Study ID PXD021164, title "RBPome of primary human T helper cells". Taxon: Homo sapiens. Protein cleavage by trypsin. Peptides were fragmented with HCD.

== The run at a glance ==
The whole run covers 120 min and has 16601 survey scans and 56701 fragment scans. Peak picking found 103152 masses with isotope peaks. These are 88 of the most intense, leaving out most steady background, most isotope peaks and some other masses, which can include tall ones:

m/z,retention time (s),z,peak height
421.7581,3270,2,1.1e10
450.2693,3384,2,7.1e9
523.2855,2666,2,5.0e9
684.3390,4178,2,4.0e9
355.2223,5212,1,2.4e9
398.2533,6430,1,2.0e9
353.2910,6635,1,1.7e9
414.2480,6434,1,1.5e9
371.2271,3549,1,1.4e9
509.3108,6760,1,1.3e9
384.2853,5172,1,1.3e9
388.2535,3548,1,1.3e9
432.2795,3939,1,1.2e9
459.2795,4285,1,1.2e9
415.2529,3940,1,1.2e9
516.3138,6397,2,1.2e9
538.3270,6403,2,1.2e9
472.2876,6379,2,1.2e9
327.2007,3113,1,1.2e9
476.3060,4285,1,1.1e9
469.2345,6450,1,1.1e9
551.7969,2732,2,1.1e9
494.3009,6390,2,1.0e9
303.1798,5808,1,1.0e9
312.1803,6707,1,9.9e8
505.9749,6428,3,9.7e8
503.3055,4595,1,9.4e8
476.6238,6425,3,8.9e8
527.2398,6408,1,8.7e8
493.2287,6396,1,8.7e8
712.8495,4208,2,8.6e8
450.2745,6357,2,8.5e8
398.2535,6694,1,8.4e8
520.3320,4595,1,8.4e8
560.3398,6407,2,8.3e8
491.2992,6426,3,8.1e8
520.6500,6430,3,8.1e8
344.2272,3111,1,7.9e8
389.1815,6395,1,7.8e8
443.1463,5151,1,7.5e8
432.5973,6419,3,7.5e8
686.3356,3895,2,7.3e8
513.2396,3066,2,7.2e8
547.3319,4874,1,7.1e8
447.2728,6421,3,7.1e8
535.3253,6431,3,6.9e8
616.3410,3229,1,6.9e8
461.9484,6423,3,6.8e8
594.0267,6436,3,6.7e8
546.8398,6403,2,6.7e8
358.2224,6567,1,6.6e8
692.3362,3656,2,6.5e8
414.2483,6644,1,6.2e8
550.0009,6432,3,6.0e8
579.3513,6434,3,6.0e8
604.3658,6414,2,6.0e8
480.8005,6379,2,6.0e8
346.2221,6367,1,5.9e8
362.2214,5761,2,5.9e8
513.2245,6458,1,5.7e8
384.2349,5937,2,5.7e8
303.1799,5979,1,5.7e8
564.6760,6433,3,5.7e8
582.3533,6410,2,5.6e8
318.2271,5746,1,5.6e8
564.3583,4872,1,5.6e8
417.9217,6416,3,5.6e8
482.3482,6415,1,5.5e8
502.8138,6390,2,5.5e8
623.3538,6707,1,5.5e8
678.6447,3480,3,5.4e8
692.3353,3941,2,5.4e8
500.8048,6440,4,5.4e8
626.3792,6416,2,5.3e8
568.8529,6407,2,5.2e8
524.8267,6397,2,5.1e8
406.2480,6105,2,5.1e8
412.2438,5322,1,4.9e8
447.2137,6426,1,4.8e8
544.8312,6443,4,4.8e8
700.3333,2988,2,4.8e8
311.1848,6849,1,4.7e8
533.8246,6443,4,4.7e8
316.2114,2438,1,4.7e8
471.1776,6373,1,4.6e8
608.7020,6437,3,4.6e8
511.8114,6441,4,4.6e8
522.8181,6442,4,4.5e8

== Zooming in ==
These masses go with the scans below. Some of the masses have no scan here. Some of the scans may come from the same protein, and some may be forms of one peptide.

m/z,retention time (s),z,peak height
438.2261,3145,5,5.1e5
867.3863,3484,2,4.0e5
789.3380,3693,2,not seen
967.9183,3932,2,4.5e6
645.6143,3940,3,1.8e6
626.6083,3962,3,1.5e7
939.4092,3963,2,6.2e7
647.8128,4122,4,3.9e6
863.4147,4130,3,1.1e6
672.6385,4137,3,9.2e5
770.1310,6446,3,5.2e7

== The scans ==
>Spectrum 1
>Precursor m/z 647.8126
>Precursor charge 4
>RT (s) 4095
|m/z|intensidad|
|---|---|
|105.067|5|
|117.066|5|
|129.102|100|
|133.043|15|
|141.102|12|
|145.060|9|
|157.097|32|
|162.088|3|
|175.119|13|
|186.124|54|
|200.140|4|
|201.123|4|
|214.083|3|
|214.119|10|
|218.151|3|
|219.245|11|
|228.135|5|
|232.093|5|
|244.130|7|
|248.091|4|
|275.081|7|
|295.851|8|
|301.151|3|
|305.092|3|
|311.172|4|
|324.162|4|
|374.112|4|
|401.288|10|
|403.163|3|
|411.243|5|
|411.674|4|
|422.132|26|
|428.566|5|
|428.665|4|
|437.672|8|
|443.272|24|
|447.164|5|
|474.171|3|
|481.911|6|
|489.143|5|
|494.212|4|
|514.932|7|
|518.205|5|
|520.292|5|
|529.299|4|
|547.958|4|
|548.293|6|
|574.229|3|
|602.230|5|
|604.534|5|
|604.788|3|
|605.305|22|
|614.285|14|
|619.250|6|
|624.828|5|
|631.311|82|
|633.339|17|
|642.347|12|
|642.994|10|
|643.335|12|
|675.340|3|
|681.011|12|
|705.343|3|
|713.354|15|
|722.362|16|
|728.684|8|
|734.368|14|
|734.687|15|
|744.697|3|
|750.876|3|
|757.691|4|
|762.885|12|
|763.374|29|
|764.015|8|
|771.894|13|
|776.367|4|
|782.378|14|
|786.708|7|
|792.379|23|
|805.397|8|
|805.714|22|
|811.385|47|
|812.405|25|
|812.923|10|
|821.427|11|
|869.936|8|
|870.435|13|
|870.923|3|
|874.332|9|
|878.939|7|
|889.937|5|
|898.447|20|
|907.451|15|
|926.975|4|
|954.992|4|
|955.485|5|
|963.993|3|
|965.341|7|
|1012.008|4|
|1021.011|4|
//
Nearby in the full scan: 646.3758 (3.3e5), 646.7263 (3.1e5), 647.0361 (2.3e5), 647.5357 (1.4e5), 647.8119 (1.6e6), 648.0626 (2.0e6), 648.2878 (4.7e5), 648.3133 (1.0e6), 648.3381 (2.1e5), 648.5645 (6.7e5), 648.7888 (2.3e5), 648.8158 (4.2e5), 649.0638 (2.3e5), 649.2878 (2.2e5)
Best match: GVSGSC[Carbamidomethyl]NID[Carbamidomethyl]VVC[Carbamidomethyl]PEGDGRRDIIR, probability 0.85
Protein: Protease 1 (P15636, Achromobacter lyticus), a common contaminant
Fragment assignments: a2 = 129.102 | y21 3+ = 811.385 | b2 = 157.097 | y19 3+ = 763.374 | y7 2+ = 443.272 | y15 3+ = 605.305 | y15-H2O 2+ = 898.447 | y11-H2O 2+ = 633.339 | y12 2+ = 722.362 | imm C(cam) = 133.043 | y12-H2O 2+ = 713.354 | y15 2+ = 907.451 | y20 3+ = 782.378 | y18 3+ = 734.368 | y13 2+ = 771.894 | y1 = 175.119 | y13-H2O 2+ = 762.885 | y11 2+ = 642.347 | y17 3+ = 681.011 | y14 2+ = 821.427 | y14-NH3 2+ = 812.923 | y3 = 401.288 | y16 3+ = 642.994 | internal-SG = 145.060 | y7 3+ = 295.851 | internal-C[Carbamidomethyl]N = 275.081 | y13 3+ = 514.932 | b3 = 244.130 | y14 3+ isotope = 548.293 | y12 3+ = 481.911 | y16-NH3 2+ = 955.485 | y9-H2O 2+ = 520.292 | internal-SGS = 232.093 | internal-NI = 228.135 | internal-SG-CO = 117.066 | y11 3+ = 428.566 | y9 2+ = 529.299 | y17 2+ = 1021.011 | internal-NI-CO = 200.140 | y17-H2O 2+ = 1012.008 | y16-H2O 2+ = 954.992 | y14 3+ = 547.958 | y16 2+ = 963.993 | b4 = 301.151 | internal-GSC[Carbamidomethyl] = 305.092 | internal-SGS-H2O = 214.083

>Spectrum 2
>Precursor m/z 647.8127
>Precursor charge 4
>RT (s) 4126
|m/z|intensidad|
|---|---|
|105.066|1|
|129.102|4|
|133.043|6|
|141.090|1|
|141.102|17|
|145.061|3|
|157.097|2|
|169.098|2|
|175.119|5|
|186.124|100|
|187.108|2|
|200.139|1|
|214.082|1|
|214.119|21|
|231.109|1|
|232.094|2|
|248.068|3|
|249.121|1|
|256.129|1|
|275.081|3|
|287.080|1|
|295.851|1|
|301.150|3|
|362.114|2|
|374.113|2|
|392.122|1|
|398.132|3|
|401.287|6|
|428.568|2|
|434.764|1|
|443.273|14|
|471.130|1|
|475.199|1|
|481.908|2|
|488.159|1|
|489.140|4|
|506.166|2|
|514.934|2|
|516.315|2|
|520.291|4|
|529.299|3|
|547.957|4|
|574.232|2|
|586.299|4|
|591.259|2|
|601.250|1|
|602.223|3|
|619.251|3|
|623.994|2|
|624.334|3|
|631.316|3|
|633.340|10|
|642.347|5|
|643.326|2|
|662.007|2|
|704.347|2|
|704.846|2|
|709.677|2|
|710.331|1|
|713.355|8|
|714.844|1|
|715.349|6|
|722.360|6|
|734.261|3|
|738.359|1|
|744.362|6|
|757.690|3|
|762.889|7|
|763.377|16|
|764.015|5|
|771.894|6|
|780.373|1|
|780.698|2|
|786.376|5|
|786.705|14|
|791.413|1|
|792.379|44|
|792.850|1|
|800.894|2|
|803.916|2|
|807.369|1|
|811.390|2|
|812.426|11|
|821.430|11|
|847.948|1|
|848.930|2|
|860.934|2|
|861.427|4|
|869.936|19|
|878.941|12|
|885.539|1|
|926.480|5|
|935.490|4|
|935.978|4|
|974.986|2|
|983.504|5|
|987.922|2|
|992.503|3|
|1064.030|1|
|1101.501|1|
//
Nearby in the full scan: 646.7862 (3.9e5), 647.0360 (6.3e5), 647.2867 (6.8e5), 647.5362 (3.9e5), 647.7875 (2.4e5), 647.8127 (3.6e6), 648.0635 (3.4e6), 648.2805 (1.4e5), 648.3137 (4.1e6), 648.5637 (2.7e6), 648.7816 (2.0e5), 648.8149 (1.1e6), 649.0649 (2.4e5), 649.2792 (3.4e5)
Same precursor as scan 1. A modification may sit on another residue here, which would move the fragments between the two sites. The peaks in common include that scan's y11 2+, y11 3+, y12 2+, y12 3+, y13 2+, y13 3+, y14 2+ and y14 3+.
Best match: [Carbamidomethyl]-GVSGSC[Carbamidomethyl]NIDVVC[Carbamidomethyl]PEGDGRRDIIR, probability 0.65
Protein: Protease 1 (P15636, Achromobacter lyticus), a common contaminant, if the peptide is right
Fragment assignments: a2 = 186.124 | y21 3+ = 792.379 | b2 = 214.119 | y15-H2O 2+ = 869.936 | y20 3+ = 763.377 | y7 2+ = 443.273 | y15 2+ = 878.941 | y14 2+ = 821.430 | y14-H2O 2+ = 812.426 | y11-H2O 2+ = 633.340 | y12-H2O 2+ = 713.355 | y13-H2O 2+ = 762.889 | y12 2+ = 722.360 | y19 3+ = 744.362 | imm C(cam) = 133.043 | y13 2+ = 771.894 | y3 = 401.287 | y18 3+ = 715.349 | y16-H2O 2+ = 926.480 | y17-H2O 2+ = 983.504 | y1 = 175.119 | y11 2+ = 642.347 | y15 3+ = 586.299 | y9-H2O 2+ = 520.291 | y16 2+ = 935.490 | y14 3+ = 547.957 | internal-SG = 145.061 | b3 = 301.150 | y16 3+ isotope = 624.334 | internal-C[Carbamidomethyl]N = 275.081 | y9 2+ = 529.299 | y17 2+ = 992.503 | internal-SC[Carbamidomethyl] = 248.068 | y4 = 516.315 | y13 3+ = 514.934 | y12 3+ = 481.908 | y17 3+ = 662.007 | internal-VS = 187.108 | internal-SC[Carbamidomethyl]N = 362.114 | y11 3+ = 428.568 | internal-SGS = 232.094 | y16 3+ = 623.994 | internal-VS-H2O = 169.098 | y7-NH3 2+ = 434.764 | y7 = 885.539 | internal-SC[Carbamidomethyl]NI = 475.199 | y7 3+ = 295.851 | internal-SGS-H2O = 214.082 | internal-SGSC[Carbamidomethyl] = 392.122

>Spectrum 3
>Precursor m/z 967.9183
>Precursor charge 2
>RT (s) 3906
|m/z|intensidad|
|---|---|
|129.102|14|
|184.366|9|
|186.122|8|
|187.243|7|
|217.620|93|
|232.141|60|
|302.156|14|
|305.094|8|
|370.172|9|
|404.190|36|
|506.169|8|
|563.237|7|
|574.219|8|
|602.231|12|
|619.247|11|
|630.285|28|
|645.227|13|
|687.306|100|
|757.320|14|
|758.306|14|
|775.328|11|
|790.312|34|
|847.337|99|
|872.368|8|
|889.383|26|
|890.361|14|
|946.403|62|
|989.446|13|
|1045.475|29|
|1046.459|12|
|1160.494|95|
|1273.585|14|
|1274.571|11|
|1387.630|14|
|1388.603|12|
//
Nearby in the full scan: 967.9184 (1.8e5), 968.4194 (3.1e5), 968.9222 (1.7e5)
Best match: GVSGSC[Carbamidomethyl]NIDVVC[Carbamidomethyl]PE[Carbamidomethyl]GDGR, probability 0.70
Protein: Protease 1 (P15636, Achromobacter lyticus), a common contaminant, if the peptide is right
Fragment assignments: y6 = 687.306 | y7 = 847.337 | y10 = 1160.494 | y8 = 946.403 | y2 = 232.141 | y4 = 404.190 | y9 = 1045.475 | b9 = 890.361 | a2 = 129.102 | y12 = 1387.630 | y11 = 1273.585 | b7-NH3 = 645.227 | b5-H2O = 370.172 | internal-GSC[Carbamidomethyl] = 305.094

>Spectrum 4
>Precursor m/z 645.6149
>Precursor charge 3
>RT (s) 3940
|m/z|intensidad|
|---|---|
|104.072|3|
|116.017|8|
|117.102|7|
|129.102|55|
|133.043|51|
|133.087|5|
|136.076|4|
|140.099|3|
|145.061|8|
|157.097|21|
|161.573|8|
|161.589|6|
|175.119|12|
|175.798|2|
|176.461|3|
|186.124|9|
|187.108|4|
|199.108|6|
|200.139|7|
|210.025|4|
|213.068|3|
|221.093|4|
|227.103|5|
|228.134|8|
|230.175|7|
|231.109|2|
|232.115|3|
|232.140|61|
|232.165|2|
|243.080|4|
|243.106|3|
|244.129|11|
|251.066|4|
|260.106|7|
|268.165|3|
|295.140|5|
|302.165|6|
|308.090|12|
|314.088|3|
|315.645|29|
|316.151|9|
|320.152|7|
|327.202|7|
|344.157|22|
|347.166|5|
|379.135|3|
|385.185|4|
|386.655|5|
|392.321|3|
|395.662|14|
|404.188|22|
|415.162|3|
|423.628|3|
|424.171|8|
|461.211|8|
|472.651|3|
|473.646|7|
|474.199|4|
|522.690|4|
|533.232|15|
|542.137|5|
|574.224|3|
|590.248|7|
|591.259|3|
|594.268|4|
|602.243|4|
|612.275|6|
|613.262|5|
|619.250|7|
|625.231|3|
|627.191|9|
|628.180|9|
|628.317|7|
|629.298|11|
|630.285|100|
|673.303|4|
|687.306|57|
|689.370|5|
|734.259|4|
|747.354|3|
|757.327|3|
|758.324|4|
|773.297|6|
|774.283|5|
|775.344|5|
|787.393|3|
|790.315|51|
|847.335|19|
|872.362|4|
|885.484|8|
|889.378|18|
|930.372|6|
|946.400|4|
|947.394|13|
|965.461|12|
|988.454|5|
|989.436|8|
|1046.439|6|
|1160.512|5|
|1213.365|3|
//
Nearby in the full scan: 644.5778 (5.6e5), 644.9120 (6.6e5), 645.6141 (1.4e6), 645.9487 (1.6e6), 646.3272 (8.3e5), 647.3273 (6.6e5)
Against scan 1, the neutral mass is about 653.40 Da lighter. Recurring here: that scan's b2, b3 and y1. Moved by the same mass, divided by the ion's charge: that scan's y11 2+ to 315.645 (y6 2+ here), y12 2+ to 395.662 (y7 2+ here).
Best match: GVSGSC[Carbamidomethyl]NID[Carbamidomethyl]VVC[Carbamidomethyl]PEGDGR, probability 0.75
Protein: Protease 1 (P15636, Achromobacter lyticus), a common contaminant, if the peptide is right
Fragment assignments: y6 = 630.285 | y2 = 232.140 | a2 = 129.102 | y7 = 790.315 | imm C(cam) = 133.043 | y6 2+ = 315.645 | y4 = 404.188 | b2 = 157.097 | y8 = 889.378 | y5 = 533.232 | y7 2+ = 395.662 | b9 = 947.394 | y1 = 175.119 | b3 = 244.129 | internal-NI = 228.134 | internal-SG = 145.061 | internal-VC[Carbamidomethyl] = 260.106 | internal-NI-CO = 200.139 | y7-NH3 = 773.297 | internal-PE-CO = 199.108 | b9-NH3 = 930.372 | y6-H2O = 612.275 | b8 = 775.344 | y9 = 988.454 | y6-NH3 = 613.262 | y7-H2O 2+ = 386.655 | y3 = 347.166 | y10 = 1160.512 | internal-PE = 227.103 | internal-VS = 187.108 | b8-NH3 = 758.324 | y8-NH3 = 872.362 | b8-H2O = 757.327

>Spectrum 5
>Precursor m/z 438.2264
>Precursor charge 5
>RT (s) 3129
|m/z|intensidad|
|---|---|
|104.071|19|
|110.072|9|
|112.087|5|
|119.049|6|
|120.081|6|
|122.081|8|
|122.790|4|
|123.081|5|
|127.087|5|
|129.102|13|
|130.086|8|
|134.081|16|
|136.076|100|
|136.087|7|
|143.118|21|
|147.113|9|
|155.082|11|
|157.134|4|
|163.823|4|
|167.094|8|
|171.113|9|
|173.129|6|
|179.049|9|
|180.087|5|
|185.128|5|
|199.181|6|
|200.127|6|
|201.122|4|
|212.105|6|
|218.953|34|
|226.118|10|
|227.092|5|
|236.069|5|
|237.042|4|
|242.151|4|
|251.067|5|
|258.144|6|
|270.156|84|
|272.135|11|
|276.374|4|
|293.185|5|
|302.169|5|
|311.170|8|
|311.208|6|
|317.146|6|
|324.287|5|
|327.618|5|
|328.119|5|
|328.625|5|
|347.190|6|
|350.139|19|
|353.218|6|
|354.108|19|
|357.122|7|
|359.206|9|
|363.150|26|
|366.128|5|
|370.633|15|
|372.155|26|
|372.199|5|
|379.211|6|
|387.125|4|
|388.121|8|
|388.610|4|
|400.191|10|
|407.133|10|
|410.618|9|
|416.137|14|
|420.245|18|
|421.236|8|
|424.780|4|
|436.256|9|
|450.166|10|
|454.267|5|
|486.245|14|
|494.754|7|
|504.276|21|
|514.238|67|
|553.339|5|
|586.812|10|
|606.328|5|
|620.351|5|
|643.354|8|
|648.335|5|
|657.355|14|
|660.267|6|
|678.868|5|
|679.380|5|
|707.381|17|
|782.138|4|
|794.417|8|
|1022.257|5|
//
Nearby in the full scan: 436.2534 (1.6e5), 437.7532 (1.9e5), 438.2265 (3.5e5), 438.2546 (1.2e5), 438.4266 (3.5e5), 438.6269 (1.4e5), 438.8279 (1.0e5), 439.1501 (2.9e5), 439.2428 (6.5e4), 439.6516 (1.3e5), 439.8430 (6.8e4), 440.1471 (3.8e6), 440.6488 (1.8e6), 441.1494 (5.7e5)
Best match: RDQNYPGAIAIH[Carbamidomethyl]HPNVAEK, probability 0.70
Protein: Protease 1 (P15636, Achromobacter lyticus), a common contaminant, if the peptide is right
Fragment assignments: imm Y = 136.076 | b4 = 514.238 | y14 3+ = 504.276 | y13 2+ = 707.381 | y6 = 657.355 | y8-NH3 2+ = 486.245 | y1-H2O = 129.102 | b2 = 272.135 | y10 2+ = 586.812 | internal-PGA = 226.118 | b3 = 400.191 | imm H = 110.072 | y1 = 147.113 | internal-PNV = 311.170 | y1-NH3 = 130.086 | y11 2+ = 643.354 | y7 = 794.417 | y8 2+ = 494.754 | internal-AIH[Carbamidomethyl] = 379.211 | y2-H2O = 258.144 | y3 = 347.190 | b5-NH3 = 660.267 | a3 = 372.199 | y12 2+ = 678.868 | imm R-NH3 = 112.087 | internal-GAI = 242.151

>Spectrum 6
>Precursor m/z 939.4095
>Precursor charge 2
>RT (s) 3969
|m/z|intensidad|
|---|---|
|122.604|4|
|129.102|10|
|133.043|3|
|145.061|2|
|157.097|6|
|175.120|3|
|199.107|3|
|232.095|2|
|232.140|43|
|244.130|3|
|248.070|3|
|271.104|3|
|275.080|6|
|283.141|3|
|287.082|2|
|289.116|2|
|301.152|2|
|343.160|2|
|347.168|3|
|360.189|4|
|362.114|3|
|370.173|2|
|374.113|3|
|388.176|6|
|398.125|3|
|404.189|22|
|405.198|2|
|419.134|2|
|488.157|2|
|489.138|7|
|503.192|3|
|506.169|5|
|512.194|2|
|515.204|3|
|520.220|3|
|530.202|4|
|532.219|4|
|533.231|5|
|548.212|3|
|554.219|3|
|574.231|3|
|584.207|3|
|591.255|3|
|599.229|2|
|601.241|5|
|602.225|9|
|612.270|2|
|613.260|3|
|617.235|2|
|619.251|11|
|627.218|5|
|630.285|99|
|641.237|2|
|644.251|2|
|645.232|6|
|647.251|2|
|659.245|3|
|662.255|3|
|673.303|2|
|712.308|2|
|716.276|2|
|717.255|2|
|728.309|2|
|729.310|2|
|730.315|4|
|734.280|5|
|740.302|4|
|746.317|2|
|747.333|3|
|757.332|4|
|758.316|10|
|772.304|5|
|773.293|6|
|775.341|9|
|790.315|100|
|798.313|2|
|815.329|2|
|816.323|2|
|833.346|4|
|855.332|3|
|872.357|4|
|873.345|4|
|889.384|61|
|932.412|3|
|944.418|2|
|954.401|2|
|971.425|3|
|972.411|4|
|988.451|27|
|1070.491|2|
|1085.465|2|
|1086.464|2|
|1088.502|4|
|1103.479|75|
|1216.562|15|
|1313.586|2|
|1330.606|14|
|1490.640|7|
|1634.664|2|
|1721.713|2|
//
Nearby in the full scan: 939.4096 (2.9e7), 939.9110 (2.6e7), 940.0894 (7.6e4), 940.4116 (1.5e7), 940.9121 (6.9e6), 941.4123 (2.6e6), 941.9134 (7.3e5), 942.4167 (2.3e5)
Relative to scan 1, the neutral mass is about 710.42 Da lighter. Recurring here: scan 1's b2, b3, b4 and y1.
Best match: GVSGSC[Carbamidomethyl]NIDVVC[Carbamidomethyl]PEGDGR, probability 0.99
Protein: Protease 1 (P15636, Achromobacter lyticus), a common contaminant
Fragment assignments: y7 = 790.315 | y6 = 630.285 | y10 = 1103.479 | y8 = 889.384 | y2 = 232.140 | y9 = 988.451 | y4 = 404.189 | y11 = 1216.562 | y12 = 1330.606 | a2 = 129.102 | b8-NH3 = 758.316 | b8 = 775.341 | y13 = 1490.640 | y7-NH3 = 773.293 | b2 = 157.097 | internal-C[Carbamidomethyl]N = 275.080 | b7-NH3 = 645.232 | y5 = 533.231 | y7-H2O = 772.304 | b6-H2O = 530.202 | b10-NH3 = 972.411 | b11 = 1088.502 | b8-H2O = 757.332 | b9-NH3 = 873.345 | b9-H2O = 872.357 | y3 = 347.168 | internal-SC[Carbamidomethyl] = 248.070 | b6 = 548.212 | internal-SC[Carbamidomethyl]N = 362.114 | internal-C[Carbamidomethyl]NID = 503.192 | b3 = 244.130 | y6-NH3 = 613.260 | b10-H2O = 971.425 | b4-H2O = 283.141 | imm C(cam) = 133.043 | y1 = 175.120 | b7 = 662.255 | a6 = 520.220 | b7-H2O = 644.251 | internal-NID = 343.160 | y6-H2O = 612.270 | internal-SGS = 232.095 | internal-SG = 145.061 | y10-NH3 = 1086.464 | y12-NH3 = 1313.586 | internal-GSC[Carbamidomethyl]N = 419.134 | b5-H2O = 370.173 | y16 = 1721.713 | b4 = 301.152 | y10-H2O = 1085.465 | b11-H2O = 1070.491

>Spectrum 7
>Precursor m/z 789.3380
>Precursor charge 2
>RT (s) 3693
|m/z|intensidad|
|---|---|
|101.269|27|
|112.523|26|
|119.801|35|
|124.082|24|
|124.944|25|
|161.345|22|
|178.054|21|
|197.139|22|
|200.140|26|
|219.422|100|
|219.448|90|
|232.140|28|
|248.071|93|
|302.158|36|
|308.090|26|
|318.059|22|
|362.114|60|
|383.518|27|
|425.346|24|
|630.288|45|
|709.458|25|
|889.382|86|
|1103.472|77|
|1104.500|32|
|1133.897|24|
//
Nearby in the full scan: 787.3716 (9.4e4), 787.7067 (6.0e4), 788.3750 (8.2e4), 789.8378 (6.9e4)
Compared with scan 6, this peptide measures about 300.14 Da lighter. Shared peaks include that scan's y2, y6, y8 and y10. Shifted by that mass: that scan's b6 to 248.071 (b2 here), b7 to 362.114 (b3 here).
Best match: SC[Carbamidomethyl]NIDVVC[Carbamidomethyl]PEGDGR, probability 0.90
Protein: Protease 1 (P15636, Achromobacter lyticus), a common contaminant
Fragment assignments: b2 = 248.071 | y8 = 889.382 | y10 = 1103.472 | b3 = 362.114 | y6 = 630.288 | y2 = 232.140

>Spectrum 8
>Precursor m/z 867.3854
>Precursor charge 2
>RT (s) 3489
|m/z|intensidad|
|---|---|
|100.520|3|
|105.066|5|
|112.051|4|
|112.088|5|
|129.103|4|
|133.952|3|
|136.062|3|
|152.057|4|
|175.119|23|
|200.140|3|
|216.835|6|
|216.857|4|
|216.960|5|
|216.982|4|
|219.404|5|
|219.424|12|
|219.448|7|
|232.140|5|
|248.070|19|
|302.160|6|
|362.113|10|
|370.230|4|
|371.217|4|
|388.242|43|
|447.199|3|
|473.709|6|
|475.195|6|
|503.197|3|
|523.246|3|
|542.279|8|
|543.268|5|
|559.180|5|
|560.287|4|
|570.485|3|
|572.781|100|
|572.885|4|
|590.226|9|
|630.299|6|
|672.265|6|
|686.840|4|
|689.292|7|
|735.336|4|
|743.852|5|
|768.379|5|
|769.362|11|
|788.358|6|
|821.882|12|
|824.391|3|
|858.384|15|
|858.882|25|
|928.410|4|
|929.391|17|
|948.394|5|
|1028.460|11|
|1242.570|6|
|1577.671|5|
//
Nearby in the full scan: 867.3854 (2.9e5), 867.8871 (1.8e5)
Relative to scan 7, the neutral mass is about 156.09 Da heavier. Shared peaks include scan 7's b2 and b3. Moved by the same mass: that scan's y2 to 388.242 (y3 here).
Best match: SC[Carbamidomethyl]NIDVVC[Carbamidomethyl]PEGDGRR, probability 0.99
Protein: Protease 1 (P15636, Achromobacter lyticus), a common contaminant
Fragment assignments: y10 2+ = 572.781 | y3 = 388.242 | precursor-NH3 2+ = 858.882 | y1 = 175.119 | b2 = 248.070 | y8-NH3 = 929.391 | precursor-H2O 2+ = 858.384 | y7-NH3 = 769.362 | y9-NH3 = 1028.460 | b3 = 362.113 | b5 = 590.226 | y5-H2O = 542.279 | b6 = 689.292 | b7 = 788.358 | y8 2+ = 473.709 | y11-NH3 = 1242.570 | b6-NH3 = 672.265 | b4 = 475.195 | y11 2+ = 630.299 | y7-H2O = 768.379 | imm R-NH3 = 112.088 | b8 = 948.394 | y5-NH3 = 543.268 | y13 2+ = 743.852 | y5 = 560.287 | y8-H2O = 928.410 | y3-H2O = 370.230 | y13-NH3 2+ = 735.336 | y3-NH3 = 371.217 | y12 2+ = 686.840 | a4 = 447.199 | y9 2+ = 523.246

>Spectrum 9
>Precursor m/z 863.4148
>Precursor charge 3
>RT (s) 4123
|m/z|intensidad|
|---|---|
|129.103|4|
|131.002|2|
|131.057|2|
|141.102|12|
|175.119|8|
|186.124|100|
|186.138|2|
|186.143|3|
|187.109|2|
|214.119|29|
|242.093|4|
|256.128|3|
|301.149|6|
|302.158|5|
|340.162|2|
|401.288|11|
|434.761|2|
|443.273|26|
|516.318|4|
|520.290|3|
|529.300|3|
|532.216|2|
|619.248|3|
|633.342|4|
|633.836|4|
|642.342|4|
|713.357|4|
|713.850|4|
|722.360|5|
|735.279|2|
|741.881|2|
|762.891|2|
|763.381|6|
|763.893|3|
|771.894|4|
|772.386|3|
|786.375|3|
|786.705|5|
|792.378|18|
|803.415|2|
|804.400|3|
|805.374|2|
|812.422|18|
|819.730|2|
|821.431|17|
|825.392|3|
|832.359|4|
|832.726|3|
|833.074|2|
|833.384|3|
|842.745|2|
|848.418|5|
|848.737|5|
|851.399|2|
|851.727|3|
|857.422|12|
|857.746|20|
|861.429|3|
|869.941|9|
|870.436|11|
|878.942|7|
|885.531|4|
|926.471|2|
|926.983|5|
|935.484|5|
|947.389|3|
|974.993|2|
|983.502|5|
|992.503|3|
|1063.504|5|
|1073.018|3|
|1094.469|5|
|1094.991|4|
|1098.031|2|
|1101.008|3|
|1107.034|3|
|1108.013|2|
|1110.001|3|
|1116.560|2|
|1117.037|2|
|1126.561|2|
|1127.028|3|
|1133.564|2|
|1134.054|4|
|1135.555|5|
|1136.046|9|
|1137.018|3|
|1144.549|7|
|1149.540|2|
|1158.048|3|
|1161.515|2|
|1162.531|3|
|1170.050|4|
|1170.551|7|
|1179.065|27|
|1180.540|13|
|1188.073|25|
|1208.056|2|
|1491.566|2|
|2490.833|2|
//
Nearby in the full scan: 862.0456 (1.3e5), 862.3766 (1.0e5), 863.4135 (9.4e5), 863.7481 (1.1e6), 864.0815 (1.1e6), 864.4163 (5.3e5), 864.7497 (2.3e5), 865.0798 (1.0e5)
Same neutral mass as scan 1, at another charge and at about the same time. A modification may sit on another residue here, which would move the fragments between the two sites. The peaks in common include scan 1's y1, y3, y7 2+, y9 2+, y11 2+, y12 2+, y13 2+ and y14 2+.
Best match: [Carbamidomethyl]-GVSGSC[Carbamidomethyl]NIDVVC[Carbamidomethyl]PEGDGRRDIIR, probability 0.75
Protein: Protease 1 (P15636, Achromobacter lyticus), a common contaminant, if the peptide is right
Fragment assignments: a2 = 186.124 | b2 = 214.119 | y21-H2O 2+ = 1179.065 | y7 2+ = 443.273 | y21 2+ = 1188.073 | precursor-NH3 3+ = 857.746 | y14-H2O 2+ = 812.422 | y21 3+ = 792.378 | y14 2+ = 821.431 | precursor-H2O 3+ = 857.422 | y15-NH3 2+ = 870.436 | y3 = 401.288 | y20-NH3 2+ = 1136.046 | y15-H2O 2+ = 869.941 | y1 = 175.119 | y15 2+ = 878.942 | y20 2+ = 1144.549 | b3 = 301.149 | y13-NH3 2+ = 763.381 | y16-NH3 2+ = 926.983 | y20-H2O 2+ = 1135.555 | y16 2+ = 935.484 | y12 2+ = 722.360 | y17-H2O 2+ = 983.502 | b20 2+ = 1094.469 | y18-H2O 2+ = 1063.504 | y12-NH3 2+ = 713.850 | y11 2+ = 642.342 | y11-NH3 2+ = 633.836 | y7 = 885.531 | y11-H2O 2+ = 633.342 | y12-H2O 2+ = 713.357 | y4 = 516.318 | b8 = 832.359 | y13 2+ = 771.894 | b9 = 947.389 | y9-H2O 2+ = 520.290 | y9 2+ = 529.300 | y17 2+ = 992.503 | y19-H2O 2+ = 1107.034 | y7-NH3 2+ = 434.761 | y13-H2O 2+ = 762.891 | internal-VS = 187.109 | b4-H2O = 340.162 | y16-H2O 2+ = 926.471

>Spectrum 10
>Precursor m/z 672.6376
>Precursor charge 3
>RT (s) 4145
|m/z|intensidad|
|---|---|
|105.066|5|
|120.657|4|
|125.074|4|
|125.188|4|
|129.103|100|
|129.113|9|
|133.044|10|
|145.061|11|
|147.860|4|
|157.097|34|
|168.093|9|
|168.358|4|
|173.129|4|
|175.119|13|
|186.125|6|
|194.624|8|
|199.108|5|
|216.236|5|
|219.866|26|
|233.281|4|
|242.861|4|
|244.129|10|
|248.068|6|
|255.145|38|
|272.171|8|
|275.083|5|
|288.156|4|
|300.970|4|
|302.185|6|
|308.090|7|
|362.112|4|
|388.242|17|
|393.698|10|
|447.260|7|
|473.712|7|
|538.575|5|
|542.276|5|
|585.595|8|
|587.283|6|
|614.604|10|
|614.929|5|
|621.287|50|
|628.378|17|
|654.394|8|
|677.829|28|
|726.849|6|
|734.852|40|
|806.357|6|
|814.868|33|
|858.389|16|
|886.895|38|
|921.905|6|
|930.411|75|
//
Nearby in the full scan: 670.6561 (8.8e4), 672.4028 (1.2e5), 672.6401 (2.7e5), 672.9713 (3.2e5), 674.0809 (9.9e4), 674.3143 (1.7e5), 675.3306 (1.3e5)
Relative to scan 6, the neutral mass is about 138.09 Da heavier. The peaks in common include scan 6's b2, b3 and y1.
Best match: GVSGSC[Carbamidomethyl]NID[Dehydrated]VVC[Carbamidomethyl]PEGDGRR, probability 0.85
Protein: Protease 1 (P15636, Achromobacter lyticus), a common contaminant
Fragment assignments: a2 = 129.103 | y17 2+ = 930.411 | y11 2+ = 621.287 | y13 2+ = 734.852 | y16 2+ = 886.895 | b2 = 157.097 | y14 2+ = 814.868 | y12 2+ = 677.829 | y3 = 388.242 | y15 2+ = 858.389 | y1 = 175.119 | internal-SG = 145.061 | y7 2+ = 393.698 | imm C(cam) = 133.044 | b3 = 244.129 | imm R = 129.113 | y3 2+ = 194.624 | y8 2+ = 473.712 | y14-NH3 2+ = 806.357 | y17-NH3 2+ = 921.905 | internal-SC[Carbamidomethyl] = 248.068 | y5-H2O = 542.276 | internal-C[Carbamidomethyl]N = 275.083 | internal-SC[Carbamidomethyl]N = 362.112

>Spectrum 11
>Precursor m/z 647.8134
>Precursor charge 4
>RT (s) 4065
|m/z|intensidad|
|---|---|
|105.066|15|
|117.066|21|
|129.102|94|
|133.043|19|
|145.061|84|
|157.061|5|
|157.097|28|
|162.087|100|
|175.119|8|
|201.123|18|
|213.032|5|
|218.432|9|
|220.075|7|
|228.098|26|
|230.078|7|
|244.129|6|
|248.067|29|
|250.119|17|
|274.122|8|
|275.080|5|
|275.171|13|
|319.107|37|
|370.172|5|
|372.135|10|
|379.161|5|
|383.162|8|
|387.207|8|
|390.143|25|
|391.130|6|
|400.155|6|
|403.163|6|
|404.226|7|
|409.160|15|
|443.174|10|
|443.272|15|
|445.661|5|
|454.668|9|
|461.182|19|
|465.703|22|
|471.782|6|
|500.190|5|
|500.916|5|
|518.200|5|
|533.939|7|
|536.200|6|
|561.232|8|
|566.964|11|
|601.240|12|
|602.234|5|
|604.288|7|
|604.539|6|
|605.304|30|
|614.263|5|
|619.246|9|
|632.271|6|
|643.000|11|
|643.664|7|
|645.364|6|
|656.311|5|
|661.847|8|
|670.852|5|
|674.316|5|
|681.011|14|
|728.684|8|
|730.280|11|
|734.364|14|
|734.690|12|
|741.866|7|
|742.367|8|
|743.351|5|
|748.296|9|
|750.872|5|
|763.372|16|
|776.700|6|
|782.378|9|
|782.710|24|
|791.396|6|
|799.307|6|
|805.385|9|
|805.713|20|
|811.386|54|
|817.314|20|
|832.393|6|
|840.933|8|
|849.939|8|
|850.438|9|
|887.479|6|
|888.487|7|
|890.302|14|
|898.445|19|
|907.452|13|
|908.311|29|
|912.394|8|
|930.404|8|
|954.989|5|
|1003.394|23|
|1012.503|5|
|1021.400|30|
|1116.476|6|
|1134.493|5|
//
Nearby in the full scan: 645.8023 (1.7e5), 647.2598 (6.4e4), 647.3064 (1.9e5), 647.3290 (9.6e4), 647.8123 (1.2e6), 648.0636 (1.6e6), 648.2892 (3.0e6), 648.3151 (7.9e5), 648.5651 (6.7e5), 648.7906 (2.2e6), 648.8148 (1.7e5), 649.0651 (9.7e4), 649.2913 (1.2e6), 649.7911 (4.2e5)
Best match: GVSGSC[Carbamidomethyl]NIDVVC[Carbamidomethyl]PE[Carbamidomethyl]GDGRRDIIR, probability 0.35; else GVSGSC[Carbamidomethyl]NIDVVC[Carbamidomethyl]PEGD[Carbamidomethyl]GRRDIIR, probability 0.25; else GVSGSC[Carbamidomethyl]NIDVVC[Carbamidomethyl]PEGDGRRD[Carbamidomethyl]IIR, probability 0.15
Protein: Protease 1 (P15636, Achromobacter lyticus), a common contaminant, if the peptide is right
Fragment assignments, assuming the first: a2 = 129.102 | y21 3+ = 811.386 | y15 3+ = 605.304 | b2 = 157.097 | y20 3+ isotope = 782.710 | b22 3+ isotope = 805.713 | imm C(cam) = 133.043 | y15-H2O 2+ = 898.445 | y19 3+ = 763.372 | y7 2+ = 443.272 | y17 3+ = 681.011 | y18 3+ = 734.364 | y15 2+ = 907.452 | y14 3+ = 566.964 | y16 3+ = 643.000 | y20 3+ = 782.378 | b22 3+ = 805.385 | y14 2+ isotope = 850.438 | y11-H2O 2+ = 661.847 | y14-H2O 2+ = 840.933 | y12-H2O 2+ isotope = 742.367 | y1 = 175.119 | y14 2+ = 849.939 | y12-H2O 2+ = 741.866 | y13 3+ = 533.939 | internal-GDG = 230.078 | y13-H2O 2+ = 791.396 | b3 = 244.129 | y12 3+ = 500.916 | y16-H2O 2+ = 954.989 | y12 2+ = 750.872 | y11 2+ = 670.852 | b5-H2O = 370.172 | y17-NH3 2+ = 1012.503

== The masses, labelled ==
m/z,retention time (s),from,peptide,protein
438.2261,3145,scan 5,RDQNYPGAIAIH[Carbamidomethyl]HPNVAEK (uncertain),"Protease 1 (P15636) of Achromobacter lyticus, a contaminant, if the peptide is right"
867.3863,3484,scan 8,SC[Carbamidomethyl]NIDVVC[Carbamidomethyl]PEGDGRR,"Protease 1 (P15636) of Achromobacter lyticus, a contaminant"
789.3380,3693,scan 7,SC[Carbamidomethyl]NIDVVC[Carbamidomethyl]PEGDGR,"Protease 1 (P15636) of Achromobacter lyticus, a contaminant"
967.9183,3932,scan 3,GVSGSC[Carbamidomethyl]NIDVVC[Carbamidomethyl]PE[Carbamidomethyl]GDGR (uncertain),"Protease 1 (P15636) of Achromobacter lyticus, a contaminant, if the peptide is right"
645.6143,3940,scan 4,GVSGSC[Carbamidomethyl]NID[Carbamidomethyl]VVC[Carbamidomethyl]PEGDGR (uncertain),"Protease 1 (P15636) of Achromobacter lyticus, a contaminant, if the peptide is right"
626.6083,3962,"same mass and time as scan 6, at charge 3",GVSGSC[Carbamidomethyl]NIDVVC[Carbamidomethyl]PEGDGR,"Protease 1 (P15636) of Achromobacter lyticus, a contaminant"
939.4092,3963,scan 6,GVSGSC[Carbamidomethyl]NIDVVC[Carbamidomethyl]PEGDGR,"Protease 1 (P15636) of Achromobacter lyticus, a contaminant"
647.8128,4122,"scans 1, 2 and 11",GVSGSC[Carbamidomethyl]NID[Carbamidomethyl]VVC[Carbamidomethyl]PEGDGRRDIIR,"Protease 1 (P15636) of Achromobacter lyticus, a contaminant"
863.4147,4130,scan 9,[Carbamidomethyl]-GVSGSC[Carbamidomethyl]NIDVVC[Carbamidomethyl]PEGDGRRDIIR (uncertain),"Protease 1 (P15636) of Achromobacter lyticus, a contaminant, if the peptide is right"
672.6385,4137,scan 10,GVSGSC[Carbamidomethyl]NID[Dehydrated]VVC[Carbamidomethyl]PEGDGRR,"Protease 1 (P15636) of Achromobacter lyticus, a contaminant"
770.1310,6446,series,"probably an ethoxylated polymer, in a series 44.026 Da apart in neutral mass",-

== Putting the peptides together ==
- Scans 1, 6, 7, 8 and 10: 5 peptides of Protease 1 (P15636, Achromobacter lyticus), a common contaminant. These scans cover residues 206-228 of its 653 residues. Scans 2, 3, 4, 5, 9 and 11 may belong here too.